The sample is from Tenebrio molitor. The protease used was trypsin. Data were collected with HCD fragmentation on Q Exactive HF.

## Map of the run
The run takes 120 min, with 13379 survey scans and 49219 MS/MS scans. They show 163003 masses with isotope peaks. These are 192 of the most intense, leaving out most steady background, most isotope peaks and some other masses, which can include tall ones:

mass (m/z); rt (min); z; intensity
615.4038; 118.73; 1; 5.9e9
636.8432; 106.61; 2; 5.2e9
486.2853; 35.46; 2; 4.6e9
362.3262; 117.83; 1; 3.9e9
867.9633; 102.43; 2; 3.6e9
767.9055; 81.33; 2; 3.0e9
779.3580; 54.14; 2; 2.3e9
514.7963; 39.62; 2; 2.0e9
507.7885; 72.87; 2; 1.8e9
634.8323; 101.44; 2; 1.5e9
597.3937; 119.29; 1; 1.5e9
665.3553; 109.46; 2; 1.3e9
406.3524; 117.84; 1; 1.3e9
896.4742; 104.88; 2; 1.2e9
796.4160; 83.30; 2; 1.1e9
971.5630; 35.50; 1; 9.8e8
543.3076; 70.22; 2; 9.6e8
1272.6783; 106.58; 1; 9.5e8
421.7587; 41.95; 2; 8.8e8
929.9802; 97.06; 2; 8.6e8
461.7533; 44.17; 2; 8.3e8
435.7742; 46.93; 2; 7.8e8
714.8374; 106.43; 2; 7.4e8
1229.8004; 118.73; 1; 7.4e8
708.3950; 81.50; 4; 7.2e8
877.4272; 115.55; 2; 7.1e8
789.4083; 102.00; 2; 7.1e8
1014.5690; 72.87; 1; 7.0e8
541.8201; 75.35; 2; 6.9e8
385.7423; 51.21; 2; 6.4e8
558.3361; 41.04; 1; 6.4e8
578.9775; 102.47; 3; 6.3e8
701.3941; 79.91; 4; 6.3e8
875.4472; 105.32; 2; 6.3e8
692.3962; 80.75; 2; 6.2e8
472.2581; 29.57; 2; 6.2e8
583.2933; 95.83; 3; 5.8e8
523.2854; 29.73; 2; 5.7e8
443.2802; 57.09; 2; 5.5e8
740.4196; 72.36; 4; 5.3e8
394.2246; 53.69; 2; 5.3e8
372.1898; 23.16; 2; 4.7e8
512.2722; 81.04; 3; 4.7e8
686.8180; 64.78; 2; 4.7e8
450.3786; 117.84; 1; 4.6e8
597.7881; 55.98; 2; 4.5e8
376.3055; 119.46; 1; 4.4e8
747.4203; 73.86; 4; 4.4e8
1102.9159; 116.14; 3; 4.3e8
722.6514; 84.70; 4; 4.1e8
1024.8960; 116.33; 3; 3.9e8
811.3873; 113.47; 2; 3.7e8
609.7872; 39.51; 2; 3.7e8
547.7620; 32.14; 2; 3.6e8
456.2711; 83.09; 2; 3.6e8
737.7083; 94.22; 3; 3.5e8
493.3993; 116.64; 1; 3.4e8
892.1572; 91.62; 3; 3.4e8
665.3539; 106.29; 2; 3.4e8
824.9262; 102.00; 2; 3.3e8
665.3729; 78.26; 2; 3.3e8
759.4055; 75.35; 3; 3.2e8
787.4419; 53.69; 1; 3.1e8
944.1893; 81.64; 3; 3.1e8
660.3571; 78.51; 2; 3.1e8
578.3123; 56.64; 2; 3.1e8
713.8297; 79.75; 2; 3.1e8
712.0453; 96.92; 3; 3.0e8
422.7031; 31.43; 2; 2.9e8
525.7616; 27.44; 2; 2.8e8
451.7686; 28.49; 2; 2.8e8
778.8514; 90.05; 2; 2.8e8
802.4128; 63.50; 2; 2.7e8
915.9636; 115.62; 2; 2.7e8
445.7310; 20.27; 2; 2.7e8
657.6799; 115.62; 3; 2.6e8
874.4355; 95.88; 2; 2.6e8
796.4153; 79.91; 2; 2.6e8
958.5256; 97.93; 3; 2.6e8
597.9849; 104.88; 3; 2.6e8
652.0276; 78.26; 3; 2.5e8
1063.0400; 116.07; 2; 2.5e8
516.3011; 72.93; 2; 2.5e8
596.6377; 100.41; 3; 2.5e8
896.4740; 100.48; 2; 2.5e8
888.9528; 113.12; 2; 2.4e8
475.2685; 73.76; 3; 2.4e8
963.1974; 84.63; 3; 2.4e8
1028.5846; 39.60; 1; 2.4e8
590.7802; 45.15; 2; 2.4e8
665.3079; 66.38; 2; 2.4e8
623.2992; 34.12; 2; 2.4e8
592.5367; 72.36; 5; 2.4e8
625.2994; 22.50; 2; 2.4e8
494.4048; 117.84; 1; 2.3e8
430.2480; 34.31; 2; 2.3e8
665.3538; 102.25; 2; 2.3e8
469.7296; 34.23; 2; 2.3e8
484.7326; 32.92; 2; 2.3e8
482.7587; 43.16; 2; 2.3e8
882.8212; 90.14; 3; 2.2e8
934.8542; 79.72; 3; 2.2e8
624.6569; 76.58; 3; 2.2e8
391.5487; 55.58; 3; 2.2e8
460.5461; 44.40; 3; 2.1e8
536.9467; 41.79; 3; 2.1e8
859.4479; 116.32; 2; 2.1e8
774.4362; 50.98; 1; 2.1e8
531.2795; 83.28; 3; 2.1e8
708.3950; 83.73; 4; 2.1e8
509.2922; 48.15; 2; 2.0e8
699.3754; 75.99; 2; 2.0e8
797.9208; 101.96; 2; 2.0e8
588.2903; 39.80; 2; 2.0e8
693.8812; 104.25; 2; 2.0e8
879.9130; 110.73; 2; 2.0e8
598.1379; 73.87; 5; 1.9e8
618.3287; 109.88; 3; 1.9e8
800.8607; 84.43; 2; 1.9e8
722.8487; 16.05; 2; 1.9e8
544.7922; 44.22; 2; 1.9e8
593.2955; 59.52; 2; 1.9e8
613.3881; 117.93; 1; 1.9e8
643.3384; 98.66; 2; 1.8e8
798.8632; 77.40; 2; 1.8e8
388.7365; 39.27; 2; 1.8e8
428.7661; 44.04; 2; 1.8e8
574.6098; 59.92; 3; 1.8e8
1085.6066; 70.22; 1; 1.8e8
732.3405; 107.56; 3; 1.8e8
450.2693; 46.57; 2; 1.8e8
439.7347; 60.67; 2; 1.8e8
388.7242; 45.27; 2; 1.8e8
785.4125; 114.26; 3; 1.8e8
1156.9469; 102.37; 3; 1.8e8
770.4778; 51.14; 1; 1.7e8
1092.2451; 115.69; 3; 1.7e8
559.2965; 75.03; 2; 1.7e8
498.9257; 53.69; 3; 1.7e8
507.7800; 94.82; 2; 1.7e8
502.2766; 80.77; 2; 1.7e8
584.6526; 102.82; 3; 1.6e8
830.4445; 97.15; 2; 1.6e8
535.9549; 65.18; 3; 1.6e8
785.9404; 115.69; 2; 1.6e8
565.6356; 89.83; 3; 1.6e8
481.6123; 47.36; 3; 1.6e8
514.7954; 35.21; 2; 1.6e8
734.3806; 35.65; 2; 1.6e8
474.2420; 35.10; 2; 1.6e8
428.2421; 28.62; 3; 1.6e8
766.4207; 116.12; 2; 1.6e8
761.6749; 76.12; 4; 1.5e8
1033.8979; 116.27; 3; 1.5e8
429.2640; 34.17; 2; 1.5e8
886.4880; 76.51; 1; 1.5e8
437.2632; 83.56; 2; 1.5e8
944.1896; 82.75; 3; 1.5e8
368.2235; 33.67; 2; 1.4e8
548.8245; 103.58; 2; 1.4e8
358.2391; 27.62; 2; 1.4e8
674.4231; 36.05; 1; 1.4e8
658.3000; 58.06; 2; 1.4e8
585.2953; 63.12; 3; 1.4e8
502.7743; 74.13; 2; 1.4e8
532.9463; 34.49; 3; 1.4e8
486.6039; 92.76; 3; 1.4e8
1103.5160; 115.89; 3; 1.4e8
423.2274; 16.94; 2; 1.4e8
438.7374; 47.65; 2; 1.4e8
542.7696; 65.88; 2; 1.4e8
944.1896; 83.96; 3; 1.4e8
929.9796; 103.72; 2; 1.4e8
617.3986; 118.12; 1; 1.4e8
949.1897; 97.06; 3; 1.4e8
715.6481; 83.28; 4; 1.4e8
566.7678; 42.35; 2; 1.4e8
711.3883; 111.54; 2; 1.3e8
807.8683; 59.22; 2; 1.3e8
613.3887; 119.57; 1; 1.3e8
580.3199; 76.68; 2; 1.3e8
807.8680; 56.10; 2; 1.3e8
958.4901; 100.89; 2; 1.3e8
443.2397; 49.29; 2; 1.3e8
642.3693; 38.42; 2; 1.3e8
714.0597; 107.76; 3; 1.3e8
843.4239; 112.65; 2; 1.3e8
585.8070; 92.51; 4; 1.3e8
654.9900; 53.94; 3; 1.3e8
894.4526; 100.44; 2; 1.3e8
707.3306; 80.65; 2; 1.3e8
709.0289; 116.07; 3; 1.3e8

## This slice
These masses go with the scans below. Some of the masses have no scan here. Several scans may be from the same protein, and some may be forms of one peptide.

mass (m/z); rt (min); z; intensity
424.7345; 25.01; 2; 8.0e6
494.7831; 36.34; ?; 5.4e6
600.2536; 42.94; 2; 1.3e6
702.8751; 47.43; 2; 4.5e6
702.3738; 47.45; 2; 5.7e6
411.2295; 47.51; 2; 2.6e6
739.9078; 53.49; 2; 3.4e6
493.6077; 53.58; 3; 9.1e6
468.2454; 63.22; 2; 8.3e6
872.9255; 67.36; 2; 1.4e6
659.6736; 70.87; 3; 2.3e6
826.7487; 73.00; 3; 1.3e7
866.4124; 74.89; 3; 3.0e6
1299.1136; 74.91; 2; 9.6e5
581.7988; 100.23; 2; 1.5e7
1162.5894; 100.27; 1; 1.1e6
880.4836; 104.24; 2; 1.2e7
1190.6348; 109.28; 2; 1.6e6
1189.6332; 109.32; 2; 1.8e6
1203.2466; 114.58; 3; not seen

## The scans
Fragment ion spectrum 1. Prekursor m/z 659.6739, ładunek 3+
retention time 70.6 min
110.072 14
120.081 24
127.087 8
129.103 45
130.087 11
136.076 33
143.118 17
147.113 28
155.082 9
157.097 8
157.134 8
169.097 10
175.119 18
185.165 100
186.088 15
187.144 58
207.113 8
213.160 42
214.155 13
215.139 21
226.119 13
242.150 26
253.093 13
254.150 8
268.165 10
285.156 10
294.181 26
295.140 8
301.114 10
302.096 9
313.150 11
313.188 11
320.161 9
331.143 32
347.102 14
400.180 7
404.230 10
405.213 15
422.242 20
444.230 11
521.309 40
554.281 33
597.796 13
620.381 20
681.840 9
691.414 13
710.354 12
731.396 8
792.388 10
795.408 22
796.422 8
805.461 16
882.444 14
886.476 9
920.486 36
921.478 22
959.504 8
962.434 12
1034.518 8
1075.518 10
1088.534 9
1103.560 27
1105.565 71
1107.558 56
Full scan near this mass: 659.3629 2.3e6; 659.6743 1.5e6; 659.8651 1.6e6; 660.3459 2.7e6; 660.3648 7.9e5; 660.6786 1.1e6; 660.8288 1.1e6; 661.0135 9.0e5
Marked peaks: 175.119 y1; 795.408 y7; 882.444 y8; 1107.558 y11; 554.281 y11²⁺; 597.796 y12²⁺; 681.840 y14²⁺; 710.354 y15²⁺; 331.143 b3; 444.230 b4; 110.072 imm(H)
What it could be: {"MAQLLGPASPGASPHDIASR via the M+1 peak": "90%"}
Protein: GDP-Man:Man(3)GlcNAc(2)-PP-Dol alpha-1,2-mannosyltransferase (GEV33_013548, A0A8J6L7W3)

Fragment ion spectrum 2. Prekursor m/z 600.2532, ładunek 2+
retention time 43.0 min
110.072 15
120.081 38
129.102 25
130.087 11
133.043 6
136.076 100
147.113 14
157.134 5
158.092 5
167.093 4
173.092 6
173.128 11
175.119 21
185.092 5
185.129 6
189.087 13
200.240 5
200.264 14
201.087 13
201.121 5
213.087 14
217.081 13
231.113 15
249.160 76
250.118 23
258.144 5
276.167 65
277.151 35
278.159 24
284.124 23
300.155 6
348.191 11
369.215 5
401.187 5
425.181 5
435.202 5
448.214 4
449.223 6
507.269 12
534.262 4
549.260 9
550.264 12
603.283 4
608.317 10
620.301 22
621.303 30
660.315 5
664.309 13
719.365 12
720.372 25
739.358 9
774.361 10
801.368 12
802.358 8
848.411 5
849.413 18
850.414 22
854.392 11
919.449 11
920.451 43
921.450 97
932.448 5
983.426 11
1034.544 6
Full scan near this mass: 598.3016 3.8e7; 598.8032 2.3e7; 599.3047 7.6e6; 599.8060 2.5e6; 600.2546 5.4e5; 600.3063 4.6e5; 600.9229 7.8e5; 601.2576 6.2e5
Marked peaks: 175.119 y1; 507.269 y4; 608.317 y5; 739.358 y6; 854.392 y7; 983.426 y8; 217.081 b2; 158.092 y1-NH3; 189.087 a2; 120.081 imm(F)
What it could be: {"SEEDMTAFNR": "90%"}
Protein: GDP-Man:Man(3)GlcNAc(2)-PP-Dol alpha-1,2-mannosyltransferase (GEV33_013548, A0A8J6L7W3)

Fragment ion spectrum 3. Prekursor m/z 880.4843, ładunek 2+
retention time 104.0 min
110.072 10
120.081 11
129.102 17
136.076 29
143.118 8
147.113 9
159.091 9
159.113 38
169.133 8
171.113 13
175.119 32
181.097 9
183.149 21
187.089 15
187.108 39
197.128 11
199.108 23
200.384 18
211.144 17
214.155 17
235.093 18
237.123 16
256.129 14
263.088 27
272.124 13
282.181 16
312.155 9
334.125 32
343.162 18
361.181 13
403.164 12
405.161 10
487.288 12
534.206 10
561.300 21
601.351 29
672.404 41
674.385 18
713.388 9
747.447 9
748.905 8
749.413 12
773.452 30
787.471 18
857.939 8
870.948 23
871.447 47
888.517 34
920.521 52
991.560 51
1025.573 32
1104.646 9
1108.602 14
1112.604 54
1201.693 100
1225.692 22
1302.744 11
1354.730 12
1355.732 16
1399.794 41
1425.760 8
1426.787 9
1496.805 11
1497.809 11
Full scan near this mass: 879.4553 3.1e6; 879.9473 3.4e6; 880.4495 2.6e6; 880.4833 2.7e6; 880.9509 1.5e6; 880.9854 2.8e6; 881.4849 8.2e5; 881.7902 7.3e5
Marked peaks: 175.119 y1; 672.404 y6; 773.452 y7; 920.521 y8; 991.560 y9; 1104.646 y10; 1201.693 y11; 601.351 y11²⁺; 1302.744 y12; 1399.794 y13; 187.108 b2; 256.129 b3-H2O; 343.162 b4-H2O; 159.113 a2; 272.124 int SSP; 282.181 int PLA; 120.081 imm(F)
What it could be: {"SVSSPTPLAFTPTSVLR": "99%"}
Protein: GDP-Man:Man(3)GlcNAc(2)-PP-Dol alpha-1,2-mannosyltransferase (GEV33_013548, A0A8J6L7W3)

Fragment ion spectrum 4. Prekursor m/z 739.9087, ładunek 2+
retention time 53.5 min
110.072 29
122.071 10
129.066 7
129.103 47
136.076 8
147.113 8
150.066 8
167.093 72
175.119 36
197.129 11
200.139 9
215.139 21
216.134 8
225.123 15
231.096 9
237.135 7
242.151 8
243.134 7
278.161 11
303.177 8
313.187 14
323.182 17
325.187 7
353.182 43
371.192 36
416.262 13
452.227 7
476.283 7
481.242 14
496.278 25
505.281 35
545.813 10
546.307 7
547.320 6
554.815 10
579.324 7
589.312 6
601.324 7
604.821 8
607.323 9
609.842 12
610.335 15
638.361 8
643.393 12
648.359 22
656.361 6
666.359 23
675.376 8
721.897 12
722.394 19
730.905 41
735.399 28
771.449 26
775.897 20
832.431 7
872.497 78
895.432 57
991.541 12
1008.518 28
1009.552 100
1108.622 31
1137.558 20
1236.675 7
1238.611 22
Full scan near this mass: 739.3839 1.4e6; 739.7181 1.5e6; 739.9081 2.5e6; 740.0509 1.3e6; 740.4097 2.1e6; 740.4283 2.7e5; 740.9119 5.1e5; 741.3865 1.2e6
Marked peaks: 175.119 y1; 303.177 y2; 416.262 y3; 643.393 y5; 771.449 y6; 872.497 y7; 1009.552 y8; 505.281 y8²⁺; 1108.622 y9; 554.815 y9²⁺; 1236.675 y10; 243.134 b2; 371.192 b3; 607.323 b5; 991.541 y8-H2O; 496.278 y8-H2O²⁺; 545.813 y9-H2O²⁺; 546.307 y9-NH3²⁺; 609.842 y10-H2O²⁺; 610.335 y10-NH3²⁺; 225.123 b2-H2O; 353.182 b3-H2O; 589.312 b5-H2O; 215.139 a2; 579.324 a5; 730.905 parent-H2O²⁺; 237.135 int VH; 242.151 int LQ; 110.072 imm(H)
What it could be: {"ELQVHTQNILQR": "99%"}
Protein: GDP-Man:Man(3)GlcNAc(2)-PP-Dol alpha-1,2-mannosyltransferase (GEV33_013548, A0A8J6L7W3)

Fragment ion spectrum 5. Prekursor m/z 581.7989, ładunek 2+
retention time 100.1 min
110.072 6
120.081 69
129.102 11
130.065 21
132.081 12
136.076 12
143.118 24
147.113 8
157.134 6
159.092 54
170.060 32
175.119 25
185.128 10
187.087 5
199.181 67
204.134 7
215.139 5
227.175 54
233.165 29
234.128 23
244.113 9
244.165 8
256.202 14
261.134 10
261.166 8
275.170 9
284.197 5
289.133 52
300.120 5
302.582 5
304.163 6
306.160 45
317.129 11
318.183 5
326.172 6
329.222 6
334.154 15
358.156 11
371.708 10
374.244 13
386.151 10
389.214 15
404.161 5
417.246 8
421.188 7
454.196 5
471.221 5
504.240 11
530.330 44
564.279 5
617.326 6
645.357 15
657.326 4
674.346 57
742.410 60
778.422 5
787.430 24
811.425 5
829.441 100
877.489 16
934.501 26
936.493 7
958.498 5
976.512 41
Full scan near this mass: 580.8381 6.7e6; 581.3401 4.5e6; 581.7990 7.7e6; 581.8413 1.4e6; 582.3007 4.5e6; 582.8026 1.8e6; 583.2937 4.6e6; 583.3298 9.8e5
Marked peaks: 175.119 y1; 304.163 y2; 417.246 y3; 530.330 y4; 645.357 y5; 742.410 y6; 371.708 y6²⁺; 829.441 y7; 976.512 y8; 334.154 b2; 421.188 b3; 811.425 y7-H2O; 958.498 y8-H2O; 306.160 a2; 199.181 int LL-CO; 227.175 int LL; 300.120 int SPD; 326.172 int PDL; 120.081 imm(F); 159.092 imm(W)
What it could be: {"WFSPDLLER": "99%"}
Protein: GDP-Man:Man(3)GlcNAc(2)-PP-Dol alpha-1,2-mannosyltransferase (GEV33_013548, A0A8J6L7W3)

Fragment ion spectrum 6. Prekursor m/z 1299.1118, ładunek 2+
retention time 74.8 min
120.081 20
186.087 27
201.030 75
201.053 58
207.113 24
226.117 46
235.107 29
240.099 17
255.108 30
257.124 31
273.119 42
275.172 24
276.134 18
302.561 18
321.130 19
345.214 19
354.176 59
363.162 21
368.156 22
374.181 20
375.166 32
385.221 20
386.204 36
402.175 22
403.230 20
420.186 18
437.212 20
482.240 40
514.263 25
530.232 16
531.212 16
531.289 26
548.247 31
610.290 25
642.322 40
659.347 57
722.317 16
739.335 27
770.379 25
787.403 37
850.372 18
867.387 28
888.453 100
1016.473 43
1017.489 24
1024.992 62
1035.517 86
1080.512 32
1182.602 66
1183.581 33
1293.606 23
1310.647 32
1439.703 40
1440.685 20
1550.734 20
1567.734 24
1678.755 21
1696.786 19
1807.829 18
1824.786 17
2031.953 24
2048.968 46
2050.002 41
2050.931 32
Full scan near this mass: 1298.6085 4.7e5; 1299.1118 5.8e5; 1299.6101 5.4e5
Marked peaks: 275.172 y2; 403.230 y3; 531.289 y4; 659.347 y5; 787.403 y6; 888.453 y7; 1035.517 y8; 1182.602 y9; 1310.647 y10; 1439.703 y11; 1567.734 y12; 2048.968 y16; 1024.992 y16²⁺; 186.087 b2; 273.119 b3; 420.186 b4; 548.247 b5; 385.221 y3-H2O; 386.204 y3-NH3; 514.263 y4-NH3; 642.322 y5-NH3; 770.379 y6-NH3; 1293.606 y10-NH3; 1550.734 y12-NH3; 1678.755 y13-NH3; 2031.953 y16-NH3; 1016.473 y16-NH3²⁺; 1080.512 y17-NH3²⁺; 255.108 b3-H2O; 402.175 b4-H2O; 530.232 b5-H2O; 531.212 b5-NH3; 207.113 int SF-CO; 226.117 int QP; 235.107 int SF; 257.124 int QQ; 276.134 int FQ; 354.176 int QPQ; 610.290 int PQQQQ; 739.335 int PQQQQE; 120.081 imm(F)
What it could be: {"ANSFQPQQQQEQFFTQQQQQK via the M+1 peak": "99%"}
Protein: GDP-Man:Man(3)GlcNAc(2)-PP-Dol alpha-1,2-mannosyltransferase (GEV33_013548, A0A8J6L7W3)

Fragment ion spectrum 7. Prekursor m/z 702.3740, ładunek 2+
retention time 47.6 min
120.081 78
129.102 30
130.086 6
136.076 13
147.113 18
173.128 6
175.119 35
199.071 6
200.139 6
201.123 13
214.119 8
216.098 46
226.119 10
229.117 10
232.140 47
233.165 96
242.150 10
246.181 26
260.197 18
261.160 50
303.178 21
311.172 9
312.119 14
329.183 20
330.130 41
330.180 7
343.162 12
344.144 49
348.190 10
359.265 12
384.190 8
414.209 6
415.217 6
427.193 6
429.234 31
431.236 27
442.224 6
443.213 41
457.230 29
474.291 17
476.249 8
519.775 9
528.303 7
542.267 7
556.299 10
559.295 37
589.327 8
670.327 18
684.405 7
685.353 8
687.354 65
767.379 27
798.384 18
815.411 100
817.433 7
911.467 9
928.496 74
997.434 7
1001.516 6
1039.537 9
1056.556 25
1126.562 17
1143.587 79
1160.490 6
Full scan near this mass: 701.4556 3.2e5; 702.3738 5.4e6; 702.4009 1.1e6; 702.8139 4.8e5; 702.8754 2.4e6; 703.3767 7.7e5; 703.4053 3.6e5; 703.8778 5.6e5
Marked peaks: 175.119 y1; 303.178 y2; 431.236 y3; 559.295 y4; 687.354 y5; 815.411 y6; 928.496 y7; 1056.556 y8; 1143.587 y9; 261.160 b2; 348.190 b3; 476.249 b4; 414.209 y3-NH3; 542.267 y4-NH3; 670.327 y5-NH3; 798.384 y6-NH3; 911.467 y7-NH3; 1039.537 y8-NH3; 1126.562 y9-NH3; 330.180 b3-H2O; 233.165 a2; 173.128 int LS-CO; 201.123 int LS; 216.098 int SQ; 242.150 int QL; 311.172 int LSQ-H2O; 329.183 int LSQ; 120.081 imm(F)
What it could be: {"FLSQLQQQQQR": "99%"}
Protein: GDP-Man:Man(3)GlcNAc(2)-PP-Dol alpha-1,2-mannosyltransferase (GEV33_013548, A0A8J6L7W3)

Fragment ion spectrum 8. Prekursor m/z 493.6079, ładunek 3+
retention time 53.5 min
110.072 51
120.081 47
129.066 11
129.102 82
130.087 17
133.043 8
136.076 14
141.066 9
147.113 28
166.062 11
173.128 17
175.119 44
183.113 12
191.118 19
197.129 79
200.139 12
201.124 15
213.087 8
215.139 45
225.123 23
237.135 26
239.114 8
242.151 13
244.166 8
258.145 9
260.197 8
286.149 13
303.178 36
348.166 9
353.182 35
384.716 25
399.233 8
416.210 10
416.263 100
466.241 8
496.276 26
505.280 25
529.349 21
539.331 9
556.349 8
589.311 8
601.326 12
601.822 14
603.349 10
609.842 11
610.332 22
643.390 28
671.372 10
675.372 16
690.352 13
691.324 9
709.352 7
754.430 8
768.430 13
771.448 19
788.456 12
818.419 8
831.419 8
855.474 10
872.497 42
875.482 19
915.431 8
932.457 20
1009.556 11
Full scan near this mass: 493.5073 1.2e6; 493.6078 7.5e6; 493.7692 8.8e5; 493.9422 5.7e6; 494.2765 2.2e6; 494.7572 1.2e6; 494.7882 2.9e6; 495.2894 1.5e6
Same neutral mass as scan 4, at another charge and at about the same time. The peaks in common include scan 4's y1, y2, y3, y5, y6, y7, y8 and y8²⁺.
Marked peaks: 175.119 y1; 303.178 y2; 416.263 y3; 529.349 y4; 643.390 y5; 771.448 y6; 872.497 y7; 1009.556 y8; 505.280 y8²⁺; 286.149 y2-NH3; 399.233 y3-NH3; 855.474 y7-NH3; 496.276 y8-H2O²⁺; 609.842 y10-H2O²⁺; 610.332 y10-NH3²⁺; 225.123 b2-H2O; 353.182 b3-H2O; 589.311 b5-H2O; 690.352 b6-H2O; 818.419 b7-H2O; 932.457 b8-H2O; 215.139 a2; 237.135 int VH; 239.114 int HT; 242.151 int LQ; 466.241 int QVHT; 110.072 imm(H)
What it could be: {"ELQVHTQNILQR": "99%"}
Protein: GDP-Man:Man(3)GlcNAc(2)-PP-Dol alpha-1,2-mannosyltransferase (GEV33_013548, A0A8J6L7W3)

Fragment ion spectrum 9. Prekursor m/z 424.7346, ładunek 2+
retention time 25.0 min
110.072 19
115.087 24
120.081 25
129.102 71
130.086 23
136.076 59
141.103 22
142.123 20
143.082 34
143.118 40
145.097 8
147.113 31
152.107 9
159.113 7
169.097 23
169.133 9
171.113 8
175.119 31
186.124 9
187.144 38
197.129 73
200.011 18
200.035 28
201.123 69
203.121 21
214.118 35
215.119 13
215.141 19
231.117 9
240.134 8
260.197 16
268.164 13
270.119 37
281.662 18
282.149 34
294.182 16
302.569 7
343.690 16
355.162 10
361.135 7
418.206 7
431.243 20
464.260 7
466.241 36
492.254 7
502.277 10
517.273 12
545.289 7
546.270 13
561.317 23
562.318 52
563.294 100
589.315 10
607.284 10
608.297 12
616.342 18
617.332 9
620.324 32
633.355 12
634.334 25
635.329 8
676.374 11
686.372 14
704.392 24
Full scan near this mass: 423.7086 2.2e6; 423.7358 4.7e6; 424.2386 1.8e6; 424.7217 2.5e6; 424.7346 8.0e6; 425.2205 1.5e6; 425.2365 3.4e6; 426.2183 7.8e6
Marked peaks: 270.119 y2; 466.241 y4; 563.294 y5; 282.149 y5²⁺; 634.334 y6; 215.141 b2; 546.270 y5-NH3; 197.129 b2-H2O; 268.164 b3-H2O; 187.144 a2; 294.182 int PPV; 431.243 int PPVH; 110.072 imm(H)
What it could be: {"LTAPPVHN": "95%"}
Protein: GDP-Man:Man(3)GlcNAc(2)-PP-Dol alpha-1,2-mannosyltransferase (GEV33_013548, A0A8J6L7W3)

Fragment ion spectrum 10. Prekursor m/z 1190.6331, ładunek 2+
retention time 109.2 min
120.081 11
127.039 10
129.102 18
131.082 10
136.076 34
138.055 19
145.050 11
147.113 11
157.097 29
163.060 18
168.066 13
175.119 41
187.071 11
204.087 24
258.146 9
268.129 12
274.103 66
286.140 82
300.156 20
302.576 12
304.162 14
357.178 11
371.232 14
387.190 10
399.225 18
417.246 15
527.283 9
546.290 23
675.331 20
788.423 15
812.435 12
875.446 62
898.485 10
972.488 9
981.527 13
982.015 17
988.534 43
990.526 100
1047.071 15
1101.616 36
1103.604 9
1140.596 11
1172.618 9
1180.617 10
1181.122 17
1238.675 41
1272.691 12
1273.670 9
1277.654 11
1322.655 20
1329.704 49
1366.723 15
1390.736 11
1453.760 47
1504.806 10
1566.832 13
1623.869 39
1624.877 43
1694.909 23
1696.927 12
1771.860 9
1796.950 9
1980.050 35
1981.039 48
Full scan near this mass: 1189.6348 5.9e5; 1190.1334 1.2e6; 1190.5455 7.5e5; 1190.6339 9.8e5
Marked peaks: 175.119 y1; 304.162 y2; 417.246 y3; 546.290 y4; 675.331 y5; 788.423 y6; 875.446 y7; 988.534 y8; 1101.616 y9; 1238.675 y10; 1366.723 y11; 1453.760 y12; 1623.869 y14; 812.435 y14²⁺; 1694.909 y15; 898.485 y16²⁺; 1980.050 y18; 990.526 y18²⁺; 1047.071 y19²⁺; 157.097 b2; 286.140 b3; 399.225 b4; 1140.596 b12; 1277.654 b13; 1390.736 b14; 981.527 b19²⁺; 982.015 y18-NH3²⁺; 268.129 b3-H2O; 129.102 a2; 258.146 a3; 371.232 a4; 1180.617 parent-H2O²⁺; 1181.122 parent-NH3²⁺; 187.071 int GE; 300.156 int GEL; 357.178 int PSTA; 527.283 int PSTAGL; 1624.877 y14 isotope; 1981.039 y18 isotope
What it could be: {"VGELPSTAGLSQHLLSLEEIER via the M+2 peak": "99%"}
Protein: GDP-Man:Man(3)GlcNAc(2)-PP-Dol alpha-1,2-mannosyltransferase (GEV33_013548, A0A8J6L7W3)

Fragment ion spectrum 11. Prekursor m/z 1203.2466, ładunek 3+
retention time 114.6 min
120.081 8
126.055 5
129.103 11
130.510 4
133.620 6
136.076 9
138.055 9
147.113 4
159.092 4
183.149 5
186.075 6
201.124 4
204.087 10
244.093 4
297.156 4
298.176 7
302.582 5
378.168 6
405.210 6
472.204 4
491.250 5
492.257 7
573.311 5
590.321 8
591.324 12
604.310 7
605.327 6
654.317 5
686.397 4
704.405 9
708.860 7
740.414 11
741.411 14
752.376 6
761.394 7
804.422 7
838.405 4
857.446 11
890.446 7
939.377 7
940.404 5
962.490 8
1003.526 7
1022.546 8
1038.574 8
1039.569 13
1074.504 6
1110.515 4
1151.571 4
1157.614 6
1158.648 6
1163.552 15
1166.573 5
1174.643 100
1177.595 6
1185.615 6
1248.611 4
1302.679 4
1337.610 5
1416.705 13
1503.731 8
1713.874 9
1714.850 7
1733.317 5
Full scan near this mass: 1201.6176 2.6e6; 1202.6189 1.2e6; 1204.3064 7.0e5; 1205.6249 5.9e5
Marked peaks: 147.113 y1; 405.210 y5; 604.310 y8; 804.422 y10; 962.490 y12; 1177.595 y14; 1248.611 y15; 1416.705 y17; 708.860 y17²⁺; 1503.731 y18; 752.376 y18²⁺; 1713.874 y20; 857.446 y20²⁺; 472.204 b4; 129.103 y1-H2O; 201.124 a2; 298.176 int SIP; 120.081 imm(F); 136.076 imm(Y)
What it could be: {"DLNEPSVSIPGDSNSYFAPISPAANTGTSLGAAGGGSK via the M+1 peak": "90%"}
Protein: GDP-Man:Man(3)GlcNAc(2)-PP-Dol alpha-1,2-mannosyltransferase (GEV33_013548, A0A8J6L7W3)

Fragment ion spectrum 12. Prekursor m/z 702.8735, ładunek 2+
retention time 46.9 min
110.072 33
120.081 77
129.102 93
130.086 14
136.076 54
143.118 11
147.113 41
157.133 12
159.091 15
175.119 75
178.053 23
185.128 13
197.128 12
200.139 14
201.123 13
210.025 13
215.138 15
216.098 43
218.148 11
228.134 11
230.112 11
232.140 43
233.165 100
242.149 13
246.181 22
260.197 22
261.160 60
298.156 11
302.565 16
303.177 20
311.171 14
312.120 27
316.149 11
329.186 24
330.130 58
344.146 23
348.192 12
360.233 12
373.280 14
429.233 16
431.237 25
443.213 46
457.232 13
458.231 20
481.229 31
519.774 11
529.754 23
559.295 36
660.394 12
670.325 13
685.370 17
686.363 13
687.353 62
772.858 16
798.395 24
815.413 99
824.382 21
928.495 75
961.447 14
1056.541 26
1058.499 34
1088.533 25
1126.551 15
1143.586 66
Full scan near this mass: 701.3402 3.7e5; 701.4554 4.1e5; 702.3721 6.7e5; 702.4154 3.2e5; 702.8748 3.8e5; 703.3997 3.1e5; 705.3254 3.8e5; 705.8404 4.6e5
Marked peaks: 175.119 y1; 303.177 y2; 431.237 y3; 559.295 y4; 687.353 y5; 815.413 y6; 928.495 y7; 1143.586 y9; 261.160 b2; 348.192 b3; 670.325 y5-NH3; 1126.551 y9-NH3; 233.165 a2; 201.123 int LS; 216.098 int SQ; 242.149 int QL; 120.081 imm(F)
What it could be: {"FLSQLQQQQQR via the M+1 peak": "99%"}
Protein: GDP-Man:Man(3)GlcNAc(2)-PP-Dol alpha-1,2-mannosyltransferase (GEV33_013548, A0A8J6L7W3)

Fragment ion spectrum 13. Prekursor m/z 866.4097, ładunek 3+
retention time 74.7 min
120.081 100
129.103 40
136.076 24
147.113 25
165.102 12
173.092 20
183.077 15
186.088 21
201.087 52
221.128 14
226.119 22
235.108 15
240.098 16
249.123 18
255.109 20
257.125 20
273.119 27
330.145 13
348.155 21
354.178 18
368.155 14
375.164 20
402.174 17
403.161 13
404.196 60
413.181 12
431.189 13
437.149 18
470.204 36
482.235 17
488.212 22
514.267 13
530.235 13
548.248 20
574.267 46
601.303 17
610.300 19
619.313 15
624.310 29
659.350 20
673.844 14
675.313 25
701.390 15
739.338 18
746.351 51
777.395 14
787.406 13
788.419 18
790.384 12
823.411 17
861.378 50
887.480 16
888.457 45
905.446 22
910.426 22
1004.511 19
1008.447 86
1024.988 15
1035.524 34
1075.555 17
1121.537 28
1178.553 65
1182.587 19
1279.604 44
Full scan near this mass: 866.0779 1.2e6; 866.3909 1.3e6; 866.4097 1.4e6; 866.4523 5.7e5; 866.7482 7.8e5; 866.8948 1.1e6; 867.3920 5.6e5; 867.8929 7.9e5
Marked peaks: 147.113 y1; 659.350 y5; 787.406 y6; 888.457 y7; 1035.524 y8; 1182.587 y9; 1024.988 y16²⁺; 186.088 b2; 273.119 b3; 548.248 b5; 129.103 y1-H2O; 514.267 y4-NH3; 255.109 b3-H2O; 402.174 b4-H2O; 403.161 b4-NH3; 530.235 b5-H2O; 354.178 int QPQ; 482.235 int QPQQ; 739.338 int PQQQQE; 120.081 imm(F)
What it could be: {"ANSFQPQQQQEQFFTQQQQQK via the M+1 peak": "85%", "something else": "15%"}
Protein: GDP-Man:Man(3)GlcNAc(2)-PP-Dol alpha-1,2-mannosyltransferase (GEV33_013548, A0A8J6L7W3)

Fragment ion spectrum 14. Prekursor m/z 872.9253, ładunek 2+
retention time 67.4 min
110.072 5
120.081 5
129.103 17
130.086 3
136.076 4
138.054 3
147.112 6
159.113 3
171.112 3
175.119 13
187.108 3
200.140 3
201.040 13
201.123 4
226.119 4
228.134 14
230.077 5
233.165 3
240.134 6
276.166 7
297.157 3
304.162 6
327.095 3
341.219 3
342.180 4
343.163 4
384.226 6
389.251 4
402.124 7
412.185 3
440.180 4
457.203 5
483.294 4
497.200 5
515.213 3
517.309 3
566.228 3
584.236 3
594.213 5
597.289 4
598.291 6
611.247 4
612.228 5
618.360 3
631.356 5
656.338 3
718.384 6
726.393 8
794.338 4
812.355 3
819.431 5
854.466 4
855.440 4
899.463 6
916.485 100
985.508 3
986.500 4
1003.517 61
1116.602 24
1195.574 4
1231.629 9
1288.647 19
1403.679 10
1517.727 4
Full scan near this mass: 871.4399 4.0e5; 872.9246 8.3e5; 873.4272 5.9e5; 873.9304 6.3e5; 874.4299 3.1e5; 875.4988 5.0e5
Marked peaks: 175.119 y1; 276.166 y2; 389.251 y3; 517.309 y4; 631.356 y5; 718.384 y6; 819.431 y7; 916.485 y8; 1003.517 y9; 1116.602 y10; 1231.629 y11; 1288.647 y12; 1403.679 y13; 1517.727 y14; 228.134 b3; 342.180 b4; 457.203 b5; 899.463 y8-NH3; 985.508 y9-H2O; 440.180 b5-NH3; 497.200 b6-NH3; 611.247 b7-H2O; 612.228 b7-NH3; 200.140 a3; 171.112 int GL; 201.123 int LS; 230.077 int ND; 343.163 int LND; 402.124 int NDGD
What it could be: {"GGLNDGDLSPTSNQLTR": "99%"}
Protein: GDP-Man:Man(3)GlcNAc(2)-PP-Dol alpha-1,2-mannosyltransferase (GEV33_013548, A0A8J6L7W3)

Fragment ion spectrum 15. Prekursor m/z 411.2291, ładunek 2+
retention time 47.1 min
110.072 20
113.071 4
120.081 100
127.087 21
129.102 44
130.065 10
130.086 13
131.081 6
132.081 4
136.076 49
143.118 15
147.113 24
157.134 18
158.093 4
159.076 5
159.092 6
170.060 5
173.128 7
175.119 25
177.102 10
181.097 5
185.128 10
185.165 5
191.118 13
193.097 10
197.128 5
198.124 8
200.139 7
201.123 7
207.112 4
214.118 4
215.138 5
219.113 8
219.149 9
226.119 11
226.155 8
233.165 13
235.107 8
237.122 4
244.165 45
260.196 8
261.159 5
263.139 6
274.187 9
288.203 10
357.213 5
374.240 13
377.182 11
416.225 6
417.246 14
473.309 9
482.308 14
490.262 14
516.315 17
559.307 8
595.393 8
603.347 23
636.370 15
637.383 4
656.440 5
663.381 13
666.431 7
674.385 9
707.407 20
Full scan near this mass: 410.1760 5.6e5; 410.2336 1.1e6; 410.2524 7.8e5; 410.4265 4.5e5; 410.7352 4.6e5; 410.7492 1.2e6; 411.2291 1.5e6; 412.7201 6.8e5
Marked peaks: 175.119 y1; 274.187 y2; 490.262 y4; 603.347 y5; 674.385 y6; 219.113 b2; 158.093 y1-NH3; 237.122 y4-NH3²⁺; 191.118 a2; 120.081 imm(F)
What it could be: {"FAISEVR": "80%", "something else": "20%"}

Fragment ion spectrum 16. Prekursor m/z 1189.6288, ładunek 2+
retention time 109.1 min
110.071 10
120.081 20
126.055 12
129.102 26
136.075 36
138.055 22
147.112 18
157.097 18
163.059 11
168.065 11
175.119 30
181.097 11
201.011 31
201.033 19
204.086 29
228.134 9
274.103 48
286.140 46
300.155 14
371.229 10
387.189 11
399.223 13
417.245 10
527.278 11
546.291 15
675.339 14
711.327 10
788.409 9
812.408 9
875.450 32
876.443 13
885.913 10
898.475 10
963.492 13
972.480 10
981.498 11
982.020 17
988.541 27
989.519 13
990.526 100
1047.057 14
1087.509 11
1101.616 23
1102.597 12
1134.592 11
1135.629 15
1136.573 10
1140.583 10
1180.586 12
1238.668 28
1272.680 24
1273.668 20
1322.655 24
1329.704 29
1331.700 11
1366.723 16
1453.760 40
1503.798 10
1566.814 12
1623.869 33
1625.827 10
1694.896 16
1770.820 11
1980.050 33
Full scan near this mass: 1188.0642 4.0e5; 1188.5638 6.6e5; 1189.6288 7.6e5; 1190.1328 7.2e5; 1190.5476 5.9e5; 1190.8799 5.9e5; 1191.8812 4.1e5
Marked peaks: 175.119 y1; 417.245 y3; 546.291 y4; 675.339 y5; 788.409 y6; 875.450 y7; 988.541 y8; 1101.616 y9; 1238.668 y10; 1366.723 y11; 1453.760 y12; 1623.869 y14; 1694.896 y15; 898.475 y16²⁺; 1980.050 y18; 990.526 y18²⁺; 1047.057 y19²⁺; 157.097 b2; 286.140 b3; 399.223 b4; 812.408 b9; 1140.583 b12; 1503.798 b15; 981.498 b19²⁺; 1102.597 b21²⁺; 982.020 y18-NH3²⁺; 129.102 a2; 371.229 a4; 300.155 int GEL; 527.278 int PSTAGL; 110.071 imm(H)
What it could be: {"VGELPSTAGLSQHLLSLEEIER": "99%"}
Protein: GDP-Man:Man(3)GlcNAc(2)-PP-Dol alpha-1,2-mannosyltransferase (GEV33_013548, A0A8J6L7W3)

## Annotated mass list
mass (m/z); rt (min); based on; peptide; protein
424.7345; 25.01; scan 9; LTAPPVHN; GDP-Man:Man(3)GlcNAc(2)-PP-Dol alpha-1,2-mannosyltransferase (A0A8J6L7W3)
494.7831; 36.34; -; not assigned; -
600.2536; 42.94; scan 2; SEEDMTAFNR; GDP-Man:Man(3)GlcNAc(2)-PP-Dol alpha-1,2-mannosyltransferase (A0A8J6L7W3)
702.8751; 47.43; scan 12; FLSQLQQQQQR via the M+1 peak; GDP-Man:Man(3)GlcNAc(2)-PP-Dol alpha-1,2-mannosyltransferase (A0A8J6L7W3)
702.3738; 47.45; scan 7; FLSQLQQQQQR; GDP-Man:Man(3)GlcNAc(2)-PP-Dol alpha-1,2-mannosyltransferase (A0A8J6L7W3)
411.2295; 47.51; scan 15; FAISEVR (uncertain); -
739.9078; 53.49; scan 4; ELQVHTQNILQR; GDP-Man:Man(3)GlcNAc(2)-PP-Dol alpha-1,2-mannosyltransferase (A0A8J6L7W3)
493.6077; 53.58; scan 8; ELQVHTQNILQR; GDP-Man:Man(3)GlcNAc(2)-PP-Dol alpha-1,2-mannosyltransferase (A0A8J6L7W3)
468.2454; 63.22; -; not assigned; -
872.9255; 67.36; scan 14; GGLNDGDLSPTSNQLTR; GDP-Man:Man(3)GlcNAc(2)-PP-Dol alpha-1,2-mannosyltransferase (A0A8J6L7W3)
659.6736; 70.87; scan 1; MAQLLGPASPGASPHDIASR via the M+1 peak; GDP-Man:Man(3)GlcNAc(2)-PP-Dol alpha-1,2-mannosyltransferase (A0A8J6L7W3)
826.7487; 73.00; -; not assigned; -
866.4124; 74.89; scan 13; ANSFQPQQQQEQFFTQQQQQK via the M+1 peak; GDP-Man:Man(3)GlcNAc(2)-PP-Dol alpha-1,2-mannosyltransferase (A0A8J6L7W3)
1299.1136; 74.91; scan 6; ANSFQPQQQQEQFFTQQQQQK via the M+1 peak; GDP-Man:Man(3)GlcNAc(2)-PP-Dol alpha-1,2-mannosyltransferase (A0A8J6L7W3)
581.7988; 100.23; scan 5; WFSPDLLER; GDP-Man:Man(3)GlcNAc(2)-PP-Dol alpha-1,2-mannosyltransferase (A0A8J6L7W3)
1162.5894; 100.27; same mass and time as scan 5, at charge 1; WFSPDLLER; GDP-Man:Man(3)GlcNAc(2)-PP-Dol alpha-1,2-mannosyltransferase (A0A8J6L7W3)
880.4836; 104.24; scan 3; SVSSPTPLAFTPTSVLR; GDP-Man:Man(3)GlcNAc(2)-PP-Dol alpha-1,2-mannosyltransferase (A0A8J6L7W3)
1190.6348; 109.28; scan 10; VGELPSTAGLSQHLLSLEEIER via the M+2 peak; GDP-Man:Man(3)GlcNAc(2)-PP-Dol alpha-1,2-mannosyltransferase (A0A8J6L7W3)
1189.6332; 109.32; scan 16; VGELPSTAGLSQHLLSLEEIER; GDP-Man:Man(3)GlcNAc(2)-PP-Dol alpha-1,2-mannosyltransferase (A0A8J6L7W3)
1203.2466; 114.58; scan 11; DLNEPSVSIPGDSNSYFAPISPAANTGTSLGAAGGGSK via the M+1 peak; GDP-Man:Man(3)GlcNAc(2)-PP-Dol alpha-1,2-mannosyltransferase (A0A8J6L7W3)

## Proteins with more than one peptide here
- Scans 1, 2, 3, 4, 5, 6, 7, 8, 9, 10, 11, 12, 13, 14 and 16: 11 peptides of GDP-Man:Man(3)GlcNAc(2)-PP-Dol alpha-1,2-mannosyltransferase (GEV33_013548, A0A8J6L7W3). These scans cover residues 1479-1516, 1567-1576, 1637-1656, 1883-1894, 1939-1955, 2017-2048, 2146-2171 and 2174-2203 of its 2203 residues.